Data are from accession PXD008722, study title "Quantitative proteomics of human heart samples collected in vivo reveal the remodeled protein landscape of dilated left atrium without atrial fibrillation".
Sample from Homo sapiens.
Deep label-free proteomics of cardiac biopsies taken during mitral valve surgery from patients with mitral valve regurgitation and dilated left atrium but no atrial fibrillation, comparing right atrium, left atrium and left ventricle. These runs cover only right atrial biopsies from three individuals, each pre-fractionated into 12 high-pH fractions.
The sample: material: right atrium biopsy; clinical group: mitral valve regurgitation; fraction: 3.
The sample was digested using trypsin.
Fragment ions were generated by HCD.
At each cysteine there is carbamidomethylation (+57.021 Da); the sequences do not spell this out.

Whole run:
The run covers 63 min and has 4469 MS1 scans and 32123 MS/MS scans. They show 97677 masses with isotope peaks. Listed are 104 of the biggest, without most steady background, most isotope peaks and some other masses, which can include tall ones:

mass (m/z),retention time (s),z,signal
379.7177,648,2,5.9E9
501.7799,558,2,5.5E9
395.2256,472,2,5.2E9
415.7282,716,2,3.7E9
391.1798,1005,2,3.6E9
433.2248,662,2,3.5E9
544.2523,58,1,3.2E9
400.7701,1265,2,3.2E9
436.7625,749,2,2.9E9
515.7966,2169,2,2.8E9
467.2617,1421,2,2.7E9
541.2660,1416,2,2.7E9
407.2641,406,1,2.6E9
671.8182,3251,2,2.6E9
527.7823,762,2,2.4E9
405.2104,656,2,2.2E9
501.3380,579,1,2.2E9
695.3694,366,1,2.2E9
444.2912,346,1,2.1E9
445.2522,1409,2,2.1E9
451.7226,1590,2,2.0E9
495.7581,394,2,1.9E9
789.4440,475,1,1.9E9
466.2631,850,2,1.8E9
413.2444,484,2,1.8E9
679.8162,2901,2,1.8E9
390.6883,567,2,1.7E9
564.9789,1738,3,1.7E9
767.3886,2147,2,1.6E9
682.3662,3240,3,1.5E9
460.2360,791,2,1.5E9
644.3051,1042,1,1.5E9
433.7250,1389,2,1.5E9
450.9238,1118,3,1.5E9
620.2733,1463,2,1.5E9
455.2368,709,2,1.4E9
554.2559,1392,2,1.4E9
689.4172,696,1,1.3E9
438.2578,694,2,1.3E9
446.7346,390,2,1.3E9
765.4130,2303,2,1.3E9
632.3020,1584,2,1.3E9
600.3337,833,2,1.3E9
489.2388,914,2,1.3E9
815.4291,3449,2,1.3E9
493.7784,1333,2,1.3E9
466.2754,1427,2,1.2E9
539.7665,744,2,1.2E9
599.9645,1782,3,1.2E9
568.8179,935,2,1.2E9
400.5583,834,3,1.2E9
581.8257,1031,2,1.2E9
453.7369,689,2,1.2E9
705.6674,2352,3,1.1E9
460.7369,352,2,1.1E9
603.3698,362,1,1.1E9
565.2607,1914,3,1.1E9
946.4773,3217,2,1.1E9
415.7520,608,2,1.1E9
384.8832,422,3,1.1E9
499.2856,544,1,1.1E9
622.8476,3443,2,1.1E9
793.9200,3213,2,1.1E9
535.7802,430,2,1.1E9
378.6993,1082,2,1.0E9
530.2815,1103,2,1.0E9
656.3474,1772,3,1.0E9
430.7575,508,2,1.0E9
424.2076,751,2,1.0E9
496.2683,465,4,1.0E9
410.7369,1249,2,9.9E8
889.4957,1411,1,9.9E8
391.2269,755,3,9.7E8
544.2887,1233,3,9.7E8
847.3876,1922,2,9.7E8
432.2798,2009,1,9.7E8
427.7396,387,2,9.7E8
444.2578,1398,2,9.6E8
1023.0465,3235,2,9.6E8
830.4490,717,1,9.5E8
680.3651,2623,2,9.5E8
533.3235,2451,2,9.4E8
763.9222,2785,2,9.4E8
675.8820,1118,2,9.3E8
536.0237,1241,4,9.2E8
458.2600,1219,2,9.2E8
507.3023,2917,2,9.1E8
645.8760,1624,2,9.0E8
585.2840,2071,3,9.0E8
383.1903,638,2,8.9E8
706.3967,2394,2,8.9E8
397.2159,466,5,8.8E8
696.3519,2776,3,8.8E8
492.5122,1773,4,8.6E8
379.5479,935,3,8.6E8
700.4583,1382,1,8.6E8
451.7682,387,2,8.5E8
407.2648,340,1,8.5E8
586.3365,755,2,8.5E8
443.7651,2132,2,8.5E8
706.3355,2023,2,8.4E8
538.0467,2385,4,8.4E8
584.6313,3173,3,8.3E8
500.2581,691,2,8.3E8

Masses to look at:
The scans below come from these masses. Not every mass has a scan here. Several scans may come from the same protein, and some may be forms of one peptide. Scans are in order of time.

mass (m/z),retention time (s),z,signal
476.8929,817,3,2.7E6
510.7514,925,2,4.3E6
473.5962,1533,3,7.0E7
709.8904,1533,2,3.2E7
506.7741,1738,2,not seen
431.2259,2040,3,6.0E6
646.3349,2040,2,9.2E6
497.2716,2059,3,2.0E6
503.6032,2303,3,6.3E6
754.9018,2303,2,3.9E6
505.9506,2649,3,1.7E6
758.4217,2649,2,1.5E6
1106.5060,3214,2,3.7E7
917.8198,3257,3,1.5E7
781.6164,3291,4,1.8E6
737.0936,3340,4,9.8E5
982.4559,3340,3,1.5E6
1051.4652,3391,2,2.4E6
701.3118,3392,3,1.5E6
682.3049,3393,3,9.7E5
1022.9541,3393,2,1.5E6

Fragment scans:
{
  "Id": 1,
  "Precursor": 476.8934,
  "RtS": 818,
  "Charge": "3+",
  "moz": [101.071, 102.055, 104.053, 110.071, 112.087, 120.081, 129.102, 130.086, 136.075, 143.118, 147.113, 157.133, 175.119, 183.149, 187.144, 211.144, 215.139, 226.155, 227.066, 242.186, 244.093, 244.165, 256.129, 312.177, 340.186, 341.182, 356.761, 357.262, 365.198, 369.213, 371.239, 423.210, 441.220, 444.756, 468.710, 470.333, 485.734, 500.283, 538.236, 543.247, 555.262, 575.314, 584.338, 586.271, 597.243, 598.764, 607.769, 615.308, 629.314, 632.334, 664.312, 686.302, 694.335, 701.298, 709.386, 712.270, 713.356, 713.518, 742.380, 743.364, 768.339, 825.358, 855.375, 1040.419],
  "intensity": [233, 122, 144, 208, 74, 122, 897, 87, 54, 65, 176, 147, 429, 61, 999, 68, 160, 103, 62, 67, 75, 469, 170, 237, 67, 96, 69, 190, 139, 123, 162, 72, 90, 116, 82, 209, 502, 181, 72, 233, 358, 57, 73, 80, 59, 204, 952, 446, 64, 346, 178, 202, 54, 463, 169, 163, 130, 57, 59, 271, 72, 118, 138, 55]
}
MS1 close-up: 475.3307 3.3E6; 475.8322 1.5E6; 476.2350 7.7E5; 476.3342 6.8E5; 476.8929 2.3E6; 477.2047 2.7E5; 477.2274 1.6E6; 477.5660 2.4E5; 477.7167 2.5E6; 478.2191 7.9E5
First choice: RTLEDQMNEHR [99%]
Fragment matches: 175.119: y1, 312.177: y2, 441.220: y3, 555.262: y4, 686.302: y5, 371.239: b3, 500.283: b4, 615.308: b5, 743.364: b6, 423.210: y3-H2O, 538.236: y4-NH3, 1040.419: y8-H2O, 101.071: immonium Q, 102.055: immonium E, 104.053: immonium M, 110.071: immonium H, 112.087: immonium R-NH3

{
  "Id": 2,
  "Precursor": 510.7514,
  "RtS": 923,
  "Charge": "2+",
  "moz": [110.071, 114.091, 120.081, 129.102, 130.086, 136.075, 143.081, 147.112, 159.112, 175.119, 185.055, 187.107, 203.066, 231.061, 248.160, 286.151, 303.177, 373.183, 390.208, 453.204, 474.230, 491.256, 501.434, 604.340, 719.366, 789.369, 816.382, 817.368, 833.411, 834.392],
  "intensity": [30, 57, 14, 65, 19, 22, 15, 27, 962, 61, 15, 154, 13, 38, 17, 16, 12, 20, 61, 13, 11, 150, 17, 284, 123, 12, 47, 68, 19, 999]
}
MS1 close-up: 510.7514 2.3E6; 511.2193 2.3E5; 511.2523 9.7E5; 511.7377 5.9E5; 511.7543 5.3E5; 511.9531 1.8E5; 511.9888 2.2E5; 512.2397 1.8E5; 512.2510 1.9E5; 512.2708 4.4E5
First choice: SVN[+0.9840]DLTSQR [99%]
Fragment matches: 175.119: y1, 303.177: y2, 390.208: y3, 491.256: y4, 604.340: y5, 719.366: y6, 834.392: y7, 187.107: b2, 286.151: y2-NH3, 373.183: y3-NH3, 474.230: y4-NH3, 816.382: y7-H2O, 817.368: y7-NH3, 159.112: a2, 203.066: internal N[+0.9840]D-CO, 231.061: internal N[+0.9840]D

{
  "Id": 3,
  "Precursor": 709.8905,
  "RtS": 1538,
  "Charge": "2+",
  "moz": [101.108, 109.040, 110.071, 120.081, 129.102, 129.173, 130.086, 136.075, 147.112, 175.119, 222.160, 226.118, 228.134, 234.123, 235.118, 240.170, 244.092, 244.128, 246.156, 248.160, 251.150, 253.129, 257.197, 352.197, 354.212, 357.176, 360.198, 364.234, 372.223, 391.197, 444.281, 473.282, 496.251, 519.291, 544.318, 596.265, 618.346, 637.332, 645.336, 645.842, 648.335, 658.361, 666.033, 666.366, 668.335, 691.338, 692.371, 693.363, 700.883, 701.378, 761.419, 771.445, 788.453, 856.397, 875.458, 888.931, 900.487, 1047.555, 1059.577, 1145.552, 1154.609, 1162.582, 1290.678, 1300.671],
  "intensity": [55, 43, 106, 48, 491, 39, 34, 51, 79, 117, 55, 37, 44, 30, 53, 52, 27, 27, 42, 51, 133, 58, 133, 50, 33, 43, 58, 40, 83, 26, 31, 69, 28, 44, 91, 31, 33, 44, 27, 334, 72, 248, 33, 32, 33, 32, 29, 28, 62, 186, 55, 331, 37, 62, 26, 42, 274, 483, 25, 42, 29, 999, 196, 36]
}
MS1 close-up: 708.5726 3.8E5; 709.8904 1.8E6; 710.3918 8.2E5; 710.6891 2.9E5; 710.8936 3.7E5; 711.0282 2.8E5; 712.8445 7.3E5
First choice: KKDFELNALNAR [99%]
Fragment matches: 175.119: y1, 246.156: y2, 360.198: y3, 473.282: y4, 544.318: y5, 658.361: y6, 771.445: y7, 900.487: y8, 1047.555: y9, 1162.582: y10, 1290.678: y11, 645.842: y11(2+), 257.197: b2, 372.223: b3, 519.291: b4, 648.335: b5, 761.419: b6, 875.458: b7, 1059.577: b9, 1145.552: y10-NH3, 637.332: y11-NH3(2+), 240.170: b2-NH3, 354.212: b3-H2O, 101.108: a1, 700.883: parent-H2O(2+), 701.378: parent-NH3(2+), 228.134: internal LN, 244.128: internal KD, 357.176: internal ELN, 391.197: internal KDF, 120.081: immonium F

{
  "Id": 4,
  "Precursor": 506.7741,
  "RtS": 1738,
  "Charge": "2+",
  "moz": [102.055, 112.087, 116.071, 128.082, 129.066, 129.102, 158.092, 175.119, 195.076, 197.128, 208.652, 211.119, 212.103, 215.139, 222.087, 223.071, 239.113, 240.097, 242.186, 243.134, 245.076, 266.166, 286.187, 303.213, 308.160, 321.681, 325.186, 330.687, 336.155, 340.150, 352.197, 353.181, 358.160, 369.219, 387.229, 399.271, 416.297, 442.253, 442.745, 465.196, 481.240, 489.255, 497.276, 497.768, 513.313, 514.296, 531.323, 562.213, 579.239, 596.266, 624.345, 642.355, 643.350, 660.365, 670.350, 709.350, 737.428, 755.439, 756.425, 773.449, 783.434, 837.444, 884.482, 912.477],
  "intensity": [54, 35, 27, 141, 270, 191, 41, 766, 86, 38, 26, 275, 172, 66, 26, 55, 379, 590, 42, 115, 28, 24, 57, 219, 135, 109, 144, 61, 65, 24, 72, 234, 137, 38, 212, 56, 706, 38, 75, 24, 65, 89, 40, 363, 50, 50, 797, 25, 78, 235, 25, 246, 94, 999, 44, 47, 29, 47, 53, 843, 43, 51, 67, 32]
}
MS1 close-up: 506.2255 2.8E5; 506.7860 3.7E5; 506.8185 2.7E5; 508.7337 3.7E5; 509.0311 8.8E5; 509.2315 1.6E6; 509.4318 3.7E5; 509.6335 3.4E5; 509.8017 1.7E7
First choice: [-17.0265]-QQLEDRLK [75%]
Fragment matches: 416.297: y3, 531.323: y4, 266.166: y4(2+), 660.365: y5, 330.687: y5(2+), 773.449: y6, 387.229: y6(2+), 240.097: b2, 353.181: b3, 129.102: y1-H2O, 242.186: y2-H2O, 399.271: y3-NH3, 513.313: y4-H2O, 514.296: y4-NH3, 642.355: y5-H2O, 321.681: y5-H2O(2+), 755.439: y6-H2O, 756.425: y6-NH3, 884.482: y7-NH3, 442.253: y7-H2O(2+), 442.745: y7-NH3(2+), 222.087: b2-H2O, 223.071: b2-NH3, 336.155: b3-NH3, 465.196: b4-NH3, 579.239: b5-H2O, 212.103: a2, 325.186: a3, 497.768: parent-H2O(2+), 215.139: internal LE-CO, 243.134: internal LE, 245.076: internal ED, 340.150: internal LED-H2O, 358.160: internal LED, 102.055: immonium E, 112.087: immonium R-NH3

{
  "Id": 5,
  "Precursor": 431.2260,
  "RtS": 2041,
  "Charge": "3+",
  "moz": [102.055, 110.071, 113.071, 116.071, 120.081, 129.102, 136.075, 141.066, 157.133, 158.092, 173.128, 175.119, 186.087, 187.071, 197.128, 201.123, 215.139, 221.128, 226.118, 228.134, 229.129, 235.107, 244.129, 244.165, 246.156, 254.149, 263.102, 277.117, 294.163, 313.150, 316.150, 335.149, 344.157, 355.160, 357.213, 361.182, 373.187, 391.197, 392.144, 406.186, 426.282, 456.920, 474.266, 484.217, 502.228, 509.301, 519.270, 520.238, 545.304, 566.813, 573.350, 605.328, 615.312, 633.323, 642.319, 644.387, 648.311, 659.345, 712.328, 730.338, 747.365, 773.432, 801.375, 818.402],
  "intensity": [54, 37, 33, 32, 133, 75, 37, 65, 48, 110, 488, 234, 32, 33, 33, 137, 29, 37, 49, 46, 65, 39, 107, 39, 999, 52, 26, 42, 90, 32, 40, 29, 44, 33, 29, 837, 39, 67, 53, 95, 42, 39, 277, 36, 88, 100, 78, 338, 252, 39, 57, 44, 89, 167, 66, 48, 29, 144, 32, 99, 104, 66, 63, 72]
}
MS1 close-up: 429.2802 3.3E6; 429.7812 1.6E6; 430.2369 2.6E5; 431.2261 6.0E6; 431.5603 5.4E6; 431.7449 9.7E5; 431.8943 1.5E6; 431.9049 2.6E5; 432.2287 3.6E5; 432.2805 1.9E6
First choice: KDFELNALN[+0.9840]AR [99%]
Fragment matches: 175.119: y1, 246.156: y2, 361.182: y3, 474.266: y4, 545.304: y5, 659.345: y6, 244.129: b2, 391.197: b3, 520.238: b4, 633.323: b5, 747.365: b6, 818.402: b7, 158.092: y1-NH3, 229.129: y2-NH3, 344.157: y3-NH3, 642.319: y6-NH3, 226.118: b2-H2O, 373.187: b3-H2O, 502.228: b4-H2O, 615.312: b5-H2O, 730.338: b6-NH3, 801.375: b7-NH3, 605.328: a5, 186.087: internal NA, 187.071: internal N[+0.9840]A, 228.134: internal LN, 235.107: internal DF-CO, 263.102: internal DF, 277.117: internal FE, 392.144: internal DFE, 102.055: immonium E, 120.081: immonium F

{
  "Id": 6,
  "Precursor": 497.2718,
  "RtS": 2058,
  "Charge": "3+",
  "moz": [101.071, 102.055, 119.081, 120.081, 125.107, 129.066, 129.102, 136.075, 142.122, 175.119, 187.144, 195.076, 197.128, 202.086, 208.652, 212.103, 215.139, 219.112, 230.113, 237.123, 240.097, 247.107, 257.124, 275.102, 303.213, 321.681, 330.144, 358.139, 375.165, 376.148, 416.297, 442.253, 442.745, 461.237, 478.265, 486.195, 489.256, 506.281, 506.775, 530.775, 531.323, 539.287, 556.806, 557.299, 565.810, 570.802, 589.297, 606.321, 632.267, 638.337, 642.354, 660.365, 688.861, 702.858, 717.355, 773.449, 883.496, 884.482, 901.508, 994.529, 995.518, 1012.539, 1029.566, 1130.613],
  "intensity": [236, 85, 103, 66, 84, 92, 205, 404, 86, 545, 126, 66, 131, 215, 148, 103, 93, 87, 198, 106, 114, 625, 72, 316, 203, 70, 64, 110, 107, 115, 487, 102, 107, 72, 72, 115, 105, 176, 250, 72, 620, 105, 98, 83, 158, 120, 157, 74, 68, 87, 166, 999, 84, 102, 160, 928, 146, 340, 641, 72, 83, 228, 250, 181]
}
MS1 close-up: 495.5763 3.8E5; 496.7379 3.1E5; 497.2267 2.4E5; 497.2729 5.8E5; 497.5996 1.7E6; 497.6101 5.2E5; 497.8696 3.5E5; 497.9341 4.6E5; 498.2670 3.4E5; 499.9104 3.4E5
First choice: LTYT[-18.0106]QQLEDLKR [50%]; LT[-18.0106]YTQQLEDLKR [15%]
Fragment matches (top candidate): 175.119: y1, 303.213: y2, 416.297: y3, 208.652: y3(2+), 531.323: y4, 660.365: y5, 773.449: y6, 901.508: y7, 1029.566: y8, 556.806: y9(2+), 638.337: y10(2+), 688.861: y11(2+), 215.139: b2, 461.237: b4, 589.297: b5, 717.355: b6, 642.354: y5-H2O, 321.681: y5-H2O(2+), 883.496: y7-H2O, 884.482: y7-NH3, 442.253: y7-H2O(2+), 442.745: y7-NH3(2+), 1012.539: y8-NH3, 506.281: y8-H2O(2+), 506.775: y8-NH3(2+), 197.128: b2-H2O, 187.144: a2, 212.103: internal T[-18.0106]Q, 219.112: internal YT[-18.0106]-CO, 247.107: internal YT[-18.0106], 257.124: internal QQ, 375.165: internal YT[-18.0106]Q, 101.071: immonium Q, 102.055: immonium E, 136.075: immonium Y

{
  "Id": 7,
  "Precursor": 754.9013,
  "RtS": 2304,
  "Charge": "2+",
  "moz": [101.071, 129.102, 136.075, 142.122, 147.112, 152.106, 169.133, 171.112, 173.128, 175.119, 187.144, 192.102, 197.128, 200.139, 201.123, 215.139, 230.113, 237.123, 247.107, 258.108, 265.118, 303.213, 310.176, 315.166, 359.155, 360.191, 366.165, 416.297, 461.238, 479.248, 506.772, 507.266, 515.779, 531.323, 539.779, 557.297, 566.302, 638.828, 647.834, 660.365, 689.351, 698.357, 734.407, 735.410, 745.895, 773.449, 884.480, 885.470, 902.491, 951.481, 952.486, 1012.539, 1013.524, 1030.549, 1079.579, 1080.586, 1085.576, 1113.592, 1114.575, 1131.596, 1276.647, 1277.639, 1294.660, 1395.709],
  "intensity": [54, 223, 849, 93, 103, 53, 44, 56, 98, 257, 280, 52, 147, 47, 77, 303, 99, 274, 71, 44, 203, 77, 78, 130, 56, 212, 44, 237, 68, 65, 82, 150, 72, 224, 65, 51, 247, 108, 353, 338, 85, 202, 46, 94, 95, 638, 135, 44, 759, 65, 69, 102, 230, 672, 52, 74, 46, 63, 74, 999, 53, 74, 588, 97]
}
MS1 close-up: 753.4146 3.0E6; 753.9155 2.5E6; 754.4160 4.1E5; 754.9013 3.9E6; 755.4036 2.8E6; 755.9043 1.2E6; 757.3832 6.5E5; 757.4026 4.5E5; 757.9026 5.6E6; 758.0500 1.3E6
First choice: LTYTQQ[+0.9840]LEDLKR [99%]
Fragment matches: 175.119: y1, 303.213: y2, 416.297: y3, 531.323: y4, 660.365: y5, 773.449: y6, 902.491: y7, 1030.549: y8, 515.779: y8(2+), 1131.596: y9, 566.302: y9(2+), 1294.660: y10, 647.834: y10(2+), 1395.709: y11, 698.357: y11(2+), 215.139: b2, 479.248: b4, 884.480: y7-H2O, 885.470: y7-NH3, 1012.539: y8-H2O, 1013.524: y8-NH3, 506.772: y8-H2O(2+), 507.266: y8-NH3(2+), 1113.592: y9-H2O, 1114.575: y9-NH3, 557.297: y9-H2O(2+), 1276.647: y10-H2O, 1277.639: y10-NH3, 638.828: y10-H2O(2+), 689.351: y11-H2O(2+), 197.128: b2-H2O, 360.191: b3-H2O, 461.238: b4-H2O, 187.144: a2, 745.895: parent-H2O(2+), 230.113: internal TQ, 237.123: internal TY-CO, 247.107: internal TY-H2O, 258.108: internal QQ[+0.9840], 265.118: internal TY, 359.155: internal TQQ[+0.9840], 366.165: internal TYT, 101.071: immonium Q, 136.075: immonium Y

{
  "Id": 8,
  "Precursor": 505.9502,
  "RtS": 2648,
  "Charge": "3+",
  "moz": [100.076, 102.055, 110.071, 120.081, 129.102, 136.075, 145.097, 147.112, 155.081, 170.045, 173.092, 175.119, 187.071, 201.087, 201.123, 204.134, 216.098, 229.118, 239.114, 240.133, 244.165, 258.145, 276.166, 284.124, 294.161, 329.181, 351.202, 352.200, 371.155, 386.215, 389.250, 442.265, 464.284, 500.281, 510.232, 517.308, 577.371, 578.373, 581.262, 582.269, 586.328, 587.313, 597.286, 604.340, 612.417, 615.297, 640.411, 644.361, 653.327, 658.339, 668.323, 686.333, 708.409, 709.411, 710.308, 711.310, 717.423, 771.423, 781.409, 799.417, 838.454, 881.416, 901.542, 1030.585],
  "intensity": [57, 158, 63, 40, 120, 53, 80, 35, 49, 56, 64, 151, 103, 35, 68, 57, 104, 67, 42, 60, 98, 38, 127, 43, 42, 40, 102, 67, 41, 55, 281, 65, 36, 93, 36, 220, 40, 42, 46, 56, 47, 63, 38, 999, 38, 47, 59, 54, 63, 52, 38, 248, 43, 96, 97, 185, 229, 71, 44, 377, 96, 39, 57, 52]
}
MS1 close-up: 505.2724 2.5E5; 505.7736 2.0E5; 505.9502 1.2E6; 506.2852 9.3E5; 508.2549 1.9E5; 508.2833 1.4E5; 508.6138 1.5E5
First choice: LDEKEALISQLTR [99%]
Fragment matches: 175.119: y1, 276.166: y2, 389.250: y3, 517.308: y4, 604.340: y5, 717.423: y6, 901.542: y8, 1030.585: y9, 644.361: y11(2+), 229.118: b2, 615.297: b5, 686.333: b6, 799.417: b7, 586.328: y5-H2O, 587.313: y5-NH3, 294.161: y5-NH3(2+), 597.286: b5-H2O, 668.323: b6-H2O, 781.409: b7-H2O, 201.123: a2, 658.339: a6, 771.423: a7, 173.092: internal EA-CO, 201.087: internal EA, 216.098: internal SQ, 240.133: internal EK-H2O, 258.145: internal EK, 329.181: internal KEA, 442.265: internal KEAL, 102.055: immonium E

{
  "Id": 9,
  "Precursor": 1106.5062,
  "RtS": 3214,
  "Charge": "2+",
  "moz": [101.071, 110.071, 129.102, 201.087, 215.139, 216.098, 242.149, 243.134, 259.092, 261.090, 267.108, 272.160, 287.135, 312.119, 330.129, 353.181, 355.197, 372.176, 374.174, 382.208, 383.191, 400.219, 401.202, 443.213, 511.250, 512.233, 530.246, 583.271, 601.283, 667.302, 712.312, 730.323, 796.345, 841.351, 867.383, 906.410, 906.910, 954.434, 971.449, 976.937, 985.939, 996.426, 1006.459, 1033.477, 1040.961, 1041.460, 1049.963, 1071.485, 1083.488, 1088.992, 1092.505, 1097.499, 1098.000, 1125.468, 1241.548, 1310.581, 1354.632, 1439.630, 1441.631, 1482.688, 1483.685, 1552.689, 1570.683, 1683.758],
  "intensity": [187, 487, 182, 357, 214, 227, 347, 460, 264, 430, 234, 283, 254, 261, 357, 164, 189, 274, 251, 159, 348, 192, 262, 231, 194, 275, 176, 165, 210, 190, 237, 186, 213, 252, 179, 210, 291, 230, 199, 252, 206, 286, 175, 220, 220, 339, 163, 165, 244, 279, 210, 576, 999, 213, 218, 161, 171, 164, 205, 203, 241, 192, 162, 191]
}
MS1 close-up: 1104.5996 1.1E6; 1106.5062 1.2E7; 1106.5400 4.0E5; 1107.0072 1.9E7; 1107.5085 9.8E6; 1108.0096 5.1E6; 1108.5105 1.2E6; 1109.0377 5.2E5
First choice: no confident match

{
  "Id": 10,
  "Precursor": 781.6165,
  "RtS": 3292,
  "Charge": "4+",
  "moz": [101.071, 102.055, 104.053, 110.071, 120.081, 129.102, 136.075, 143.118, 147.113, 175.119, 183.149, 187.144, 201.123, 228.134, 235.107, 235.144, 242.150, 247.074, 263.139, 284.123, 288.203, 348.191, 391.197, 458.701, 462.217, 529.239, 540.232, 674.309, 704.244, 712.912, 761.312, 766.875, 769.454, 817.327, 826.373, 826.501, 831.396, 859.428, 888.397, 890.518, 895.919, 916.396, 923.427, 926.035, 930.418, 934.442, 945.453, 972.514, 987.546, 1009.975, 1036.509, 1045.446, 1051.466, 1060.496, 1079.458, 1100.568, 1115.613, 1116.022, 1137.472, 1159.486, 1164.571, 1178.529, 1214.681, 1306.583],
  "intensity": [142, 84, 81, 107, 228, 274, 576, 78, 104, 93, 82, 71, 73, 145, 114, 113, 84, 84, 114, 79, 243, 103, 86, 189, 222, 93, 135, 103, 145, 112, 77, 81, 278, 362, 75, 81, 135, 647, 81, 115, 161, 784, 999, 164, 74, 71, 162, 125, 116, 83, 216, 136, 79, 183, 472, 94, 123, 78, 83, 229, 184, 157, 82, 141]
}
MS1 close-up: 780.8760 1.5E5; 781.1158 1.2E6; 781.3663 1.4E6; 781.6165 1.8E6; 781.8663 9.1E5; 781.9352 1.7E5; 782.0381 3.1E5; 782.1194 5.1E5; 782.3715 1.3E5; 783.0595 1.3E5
First choice: MDADLSQLQTEVEEAVQECRNAEEKAK isolated at M+2 [90%]
Fragment matches: 147.113: y1, 766.875: y13(2+), 831.396: y14(2+), 895.919: y15(2+), 945.453: y16(2+), 1009.975: y17(2+), 1060.496: y18(2+), 247.074: b2, 761.312: b7, 129.102: y1-H2O, 201.123: y2-NH3, 1116.022: y19-NH3(2+), 101.071: immonium Q, 102.055: immonium E, 104.053: immonium M

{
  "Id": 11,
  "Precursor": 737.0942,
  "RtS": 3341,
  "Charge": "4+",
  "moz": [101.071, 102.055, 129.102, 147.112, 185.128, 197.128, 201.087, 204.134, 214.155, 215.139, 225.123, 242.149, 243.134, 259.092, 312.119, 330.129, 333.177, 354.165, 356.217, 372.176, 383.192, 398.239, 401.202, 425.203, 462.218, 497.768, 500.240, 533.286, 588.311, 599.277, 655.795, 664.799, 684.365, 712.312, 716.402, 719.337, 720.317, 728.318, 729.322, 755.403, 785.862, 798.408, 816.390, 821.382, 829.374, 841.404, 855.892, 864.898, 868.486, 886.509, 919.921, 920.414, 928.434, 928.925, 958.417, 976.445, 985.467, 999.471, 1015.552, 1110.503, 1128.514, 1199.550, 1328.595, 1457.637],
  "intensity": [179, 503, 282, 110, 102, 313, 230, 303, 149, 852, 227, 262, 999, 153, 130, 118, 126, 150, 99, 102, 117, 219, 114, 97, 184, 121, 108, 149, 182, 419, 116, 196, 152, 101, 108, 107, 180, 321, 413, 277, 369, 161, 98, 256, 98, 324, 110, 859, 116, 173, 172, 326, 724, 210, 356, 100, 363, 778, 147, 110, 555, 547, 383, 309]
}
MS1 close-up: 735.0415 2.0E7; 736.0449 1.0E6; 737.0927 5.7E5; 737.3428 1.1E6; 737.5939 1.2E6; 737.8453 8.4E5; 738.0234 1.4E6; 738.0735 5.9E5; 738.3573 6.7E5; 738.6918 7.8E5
First choice: Q[+0.9840]LEAEKM[+15.9949]ELQSALEEAEASLEHEEGK [99%]
Fragment matches: 147.112: y1, 204.134: y2, 333.177: y3, 462.218: y4, 599.277: y5, 728.318: y6, 841.404: y7, 928.434: y8, 999.471: y9, 500.240: y9(2+), 1128.514: y10, 1199.550: y11, 1328.595: y12, 664.799: y12(2+), 1457.637: y13, 729.322: y13(2+), 785.862: y14(2+), 821.382: y15(2+), 864.898: y16(2+), 928.925: y17(2+), 985.467: y18(2+), 243.134: b2, 372.176: b3, 129.102: y1-H2O, 1110.503: y10-H2O, 655.795: y12-H2O(2+), 720.317: y13-H2O(2+), 855.892: y16-H2O(2+), 919.921: y17-H2O(2+), 920.414: y17-NH3(2+), 225.123: b2-H2O, 354.165: b3-H2O, 425.203: b4-H2O, 829.374: b7-H2O, 958.417: b8-H2O, 102.055: a1, 215.139: a2, 185.128: internal AL, 201.087: internal EA, 214.155: internal LQ-CO, 242.149: internal LQ, 259.092: internal EE, 312.119: internal EAE-H2O, 330.129: internal EAE, 401.202: internal SALE, 101.071: immonium Q

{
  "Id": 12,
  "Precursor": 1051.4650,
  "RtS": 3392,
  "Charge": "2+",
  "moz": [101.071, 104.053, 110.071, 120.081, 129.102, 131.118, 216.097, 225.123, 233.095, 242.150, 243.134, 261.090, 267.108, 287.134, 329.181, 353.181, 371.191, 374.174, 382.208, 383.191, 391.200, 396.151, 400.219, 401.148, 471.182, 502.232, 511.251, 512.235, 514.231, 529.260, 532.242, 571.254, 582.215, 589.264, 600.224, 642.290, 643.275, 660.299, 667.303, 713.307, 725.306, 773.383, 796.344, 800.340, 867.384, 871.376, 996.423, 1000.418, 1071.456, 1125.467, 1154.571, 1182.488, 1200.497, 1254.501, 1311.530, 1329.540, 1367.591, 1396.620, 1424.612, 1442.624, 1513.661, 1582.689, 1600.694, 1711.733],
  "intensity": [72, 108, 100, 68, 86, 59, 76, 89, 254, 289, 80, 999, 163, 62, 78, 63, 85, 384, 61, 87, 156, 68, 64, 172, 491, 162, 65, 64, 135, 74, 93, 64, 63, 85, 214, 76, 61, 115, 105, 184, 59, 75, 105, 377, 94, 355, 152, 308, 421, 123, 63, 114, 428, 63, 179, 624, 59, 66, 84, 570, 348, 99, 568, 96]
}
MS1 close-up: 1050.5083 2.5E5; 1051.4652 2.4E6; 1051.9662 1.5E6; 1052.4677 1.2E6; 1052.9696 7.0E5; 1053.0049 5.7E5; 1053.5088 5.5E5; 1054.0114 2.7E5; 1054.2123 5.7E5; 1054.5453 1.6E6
First choice: MELQSALEEAEASLEHEEG [99%]
Fragment matches: 471.182: y4, 600.224: y5, 713.307: y6, 800.340: y7, 871.376: y8, 1000.418: y9, 1071.456: y10, 1200.497: y11, 1329.540: y12, 1442.624: y13, 1513.661: y14, 1600.694: y15, 261.090: b2, 374.174: b3, 502.232: b4, 589.264: b5, 660.299: b6, 773.383: b7, 582.215: y5-H2O, 1182.488: y11-H2O, 1311.530: y12-H2O, 1424.612: y13-H2O, 1582.689: y15-H2O, 1711.733: y16-NH3, 571.254: b5-H2O, 642.290: b6-H2O, 643.275: b6-NH3, 233.095: a2, 216.097: internal QS, 225.123: internal EL-H2O, 242.150: internal LQ, 243.134: internal EL, 267.108: internal EH, 287.134: internal QSA, 329.181: internal LQS, 353.181: internal ELQ-H2O, 371.191: internal ELQ, 396.151: internal EHE, 400.219: internal LQSA, 101.071: immonium Q, 104.053: immonium M, 110.071: immonium H

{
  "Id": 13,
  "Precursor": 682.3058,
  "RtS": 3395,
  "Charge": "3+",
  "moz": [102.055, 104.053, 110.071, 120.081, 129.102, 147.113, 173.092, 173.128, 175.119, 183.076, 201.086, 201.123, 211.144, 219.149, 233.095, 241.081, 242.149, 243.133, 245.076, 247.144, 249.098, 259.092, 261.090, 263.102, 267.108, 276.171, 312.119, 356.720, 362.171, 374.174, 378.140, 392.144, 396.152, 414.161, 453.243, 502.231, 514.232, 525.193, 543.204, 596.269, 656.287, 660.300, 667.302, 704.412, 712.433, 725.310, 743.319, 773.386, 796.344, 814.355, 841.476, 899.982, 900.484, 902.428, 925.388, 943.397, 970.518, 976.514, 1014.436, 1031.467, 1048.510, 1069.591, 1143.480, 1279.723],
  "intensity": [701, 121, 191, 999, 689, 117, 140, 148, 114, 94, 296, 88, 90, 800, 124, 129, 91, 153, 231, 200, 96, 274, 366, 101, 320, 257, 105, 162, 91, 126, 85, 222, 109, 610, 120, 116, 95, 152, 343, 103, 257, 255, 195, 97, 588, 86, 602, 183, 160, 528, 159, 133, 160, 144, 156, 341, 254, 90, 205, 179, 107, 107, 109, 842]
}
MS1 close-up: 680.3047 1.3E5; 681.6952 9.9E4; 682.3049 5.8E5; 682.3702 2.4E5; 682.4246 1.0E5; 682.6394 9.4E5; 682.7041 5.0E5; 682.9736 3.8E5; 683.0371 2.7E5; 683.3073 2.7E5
Compared with scan 12, this peptide measures about 57.02 Da lighter. Recurring here: scan 12's b2, b3, b4, b6 and b7. Moved by the same mass: scan 12's y4 to 414.161 (y3 here), y5 to 543.204 (y4 here), y6 to 656.287 (y5 here), y7 to 743.319 (y6 here), y8 to 814.355 (y7 here).
First choice: MELQSALEEAEASLEHEE [99%]
Fragment matches: 414.161: y3, 543.204: y4, 656.287: y5, 743.319: y6, 814.355: y7, 943.397: y8, 1014.436: y9, 1143.480: y10, 261.090: b2, 374.174: b3, 502.231: b4, 660.300: b6, 773.386: b7, 902.428: b8, 1031.467: b9, 259.092: y2-H2O, 396.152: y3-H2O, 525.193: y4-H2O, 263.102: y4-H2O(2+), 725.310: y6-H2O, 796.344: y7-H2O, 925.388: y8-H2O, 233.095: a2, 102.055: immonium E, 104.053: immonium M, 110.071: immonium H

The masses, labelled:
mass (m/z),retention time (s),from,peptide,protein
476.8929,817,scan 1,RTLEDQMNEHR,MYH7
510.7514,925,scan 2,SVN[+0.9840]DLTSQR,MYH7
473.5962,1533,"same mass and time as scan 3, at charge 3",KKDFELNALNAR,MYH7
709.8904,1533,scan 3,KKDFELNALNAR,MYH7
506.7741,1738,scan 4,[-17.0265]-QQLEDRLK (uncertain),-
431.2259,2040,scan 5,KDFELNALN[+0.9840]AR,MYH7
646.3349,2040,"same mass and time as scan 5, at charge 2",KDFELNALN[+0.9840]AR,MYH7
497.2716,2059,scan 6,LTYT[-18.0106]QQLEDLKR (uncertain),"MYH7, if the peptide is right"
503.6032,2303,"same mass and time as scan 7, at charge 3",LTYTQQ[+0.9840]LEDLKR,MYH7
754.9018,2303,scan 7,LTYTQQ[+0.9840]LEDLKR,MYH7
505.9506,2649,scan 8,LDEKEALISQLTR,MYH7
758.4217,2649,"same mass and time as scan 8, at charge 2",LDEKEALISQLTR,MYH7
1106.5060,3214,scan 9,unknown,-
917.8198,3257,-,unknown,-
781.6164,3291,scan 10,MDADLSQLQTEVEEAVQECRNAEEKAK isolated at M+2,MYH7
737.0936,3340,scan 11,Q[+0.9840]LEAEKM[+15.9949]ELQSALEEAEASLEHEEGK,MYH7
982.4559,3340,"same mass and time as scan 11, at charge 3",Q[+0.9840]LEAEKM[+15.9949]ELQSALEEAEASLEHEEGK,MYH7
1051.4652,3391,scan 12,MELQSALEEAEASLEHEEG,MYH7
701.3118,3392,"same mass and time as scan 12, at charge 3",MELQSALEEAEASLEHEEG,MYH7
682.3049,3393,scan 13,MELQSALEEAEASLEHEE,MYH7
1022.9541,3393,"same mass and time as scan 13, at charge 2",MELQSALEEAEASLEHEE,MYH7

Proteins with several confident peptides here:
- Scans 1, 2, 3, 5, 7, 8, 10, 11, 12 and 13: 10 peptides of Myosin-7 (MYH7, P12883). These scans cover residues 1082-1093, 1250-1260, 1269-1277, 1291-1303, 1306-1317, 1532-1557 and 1730-1756 of its 1935 residues. Scan 6 may belong here too.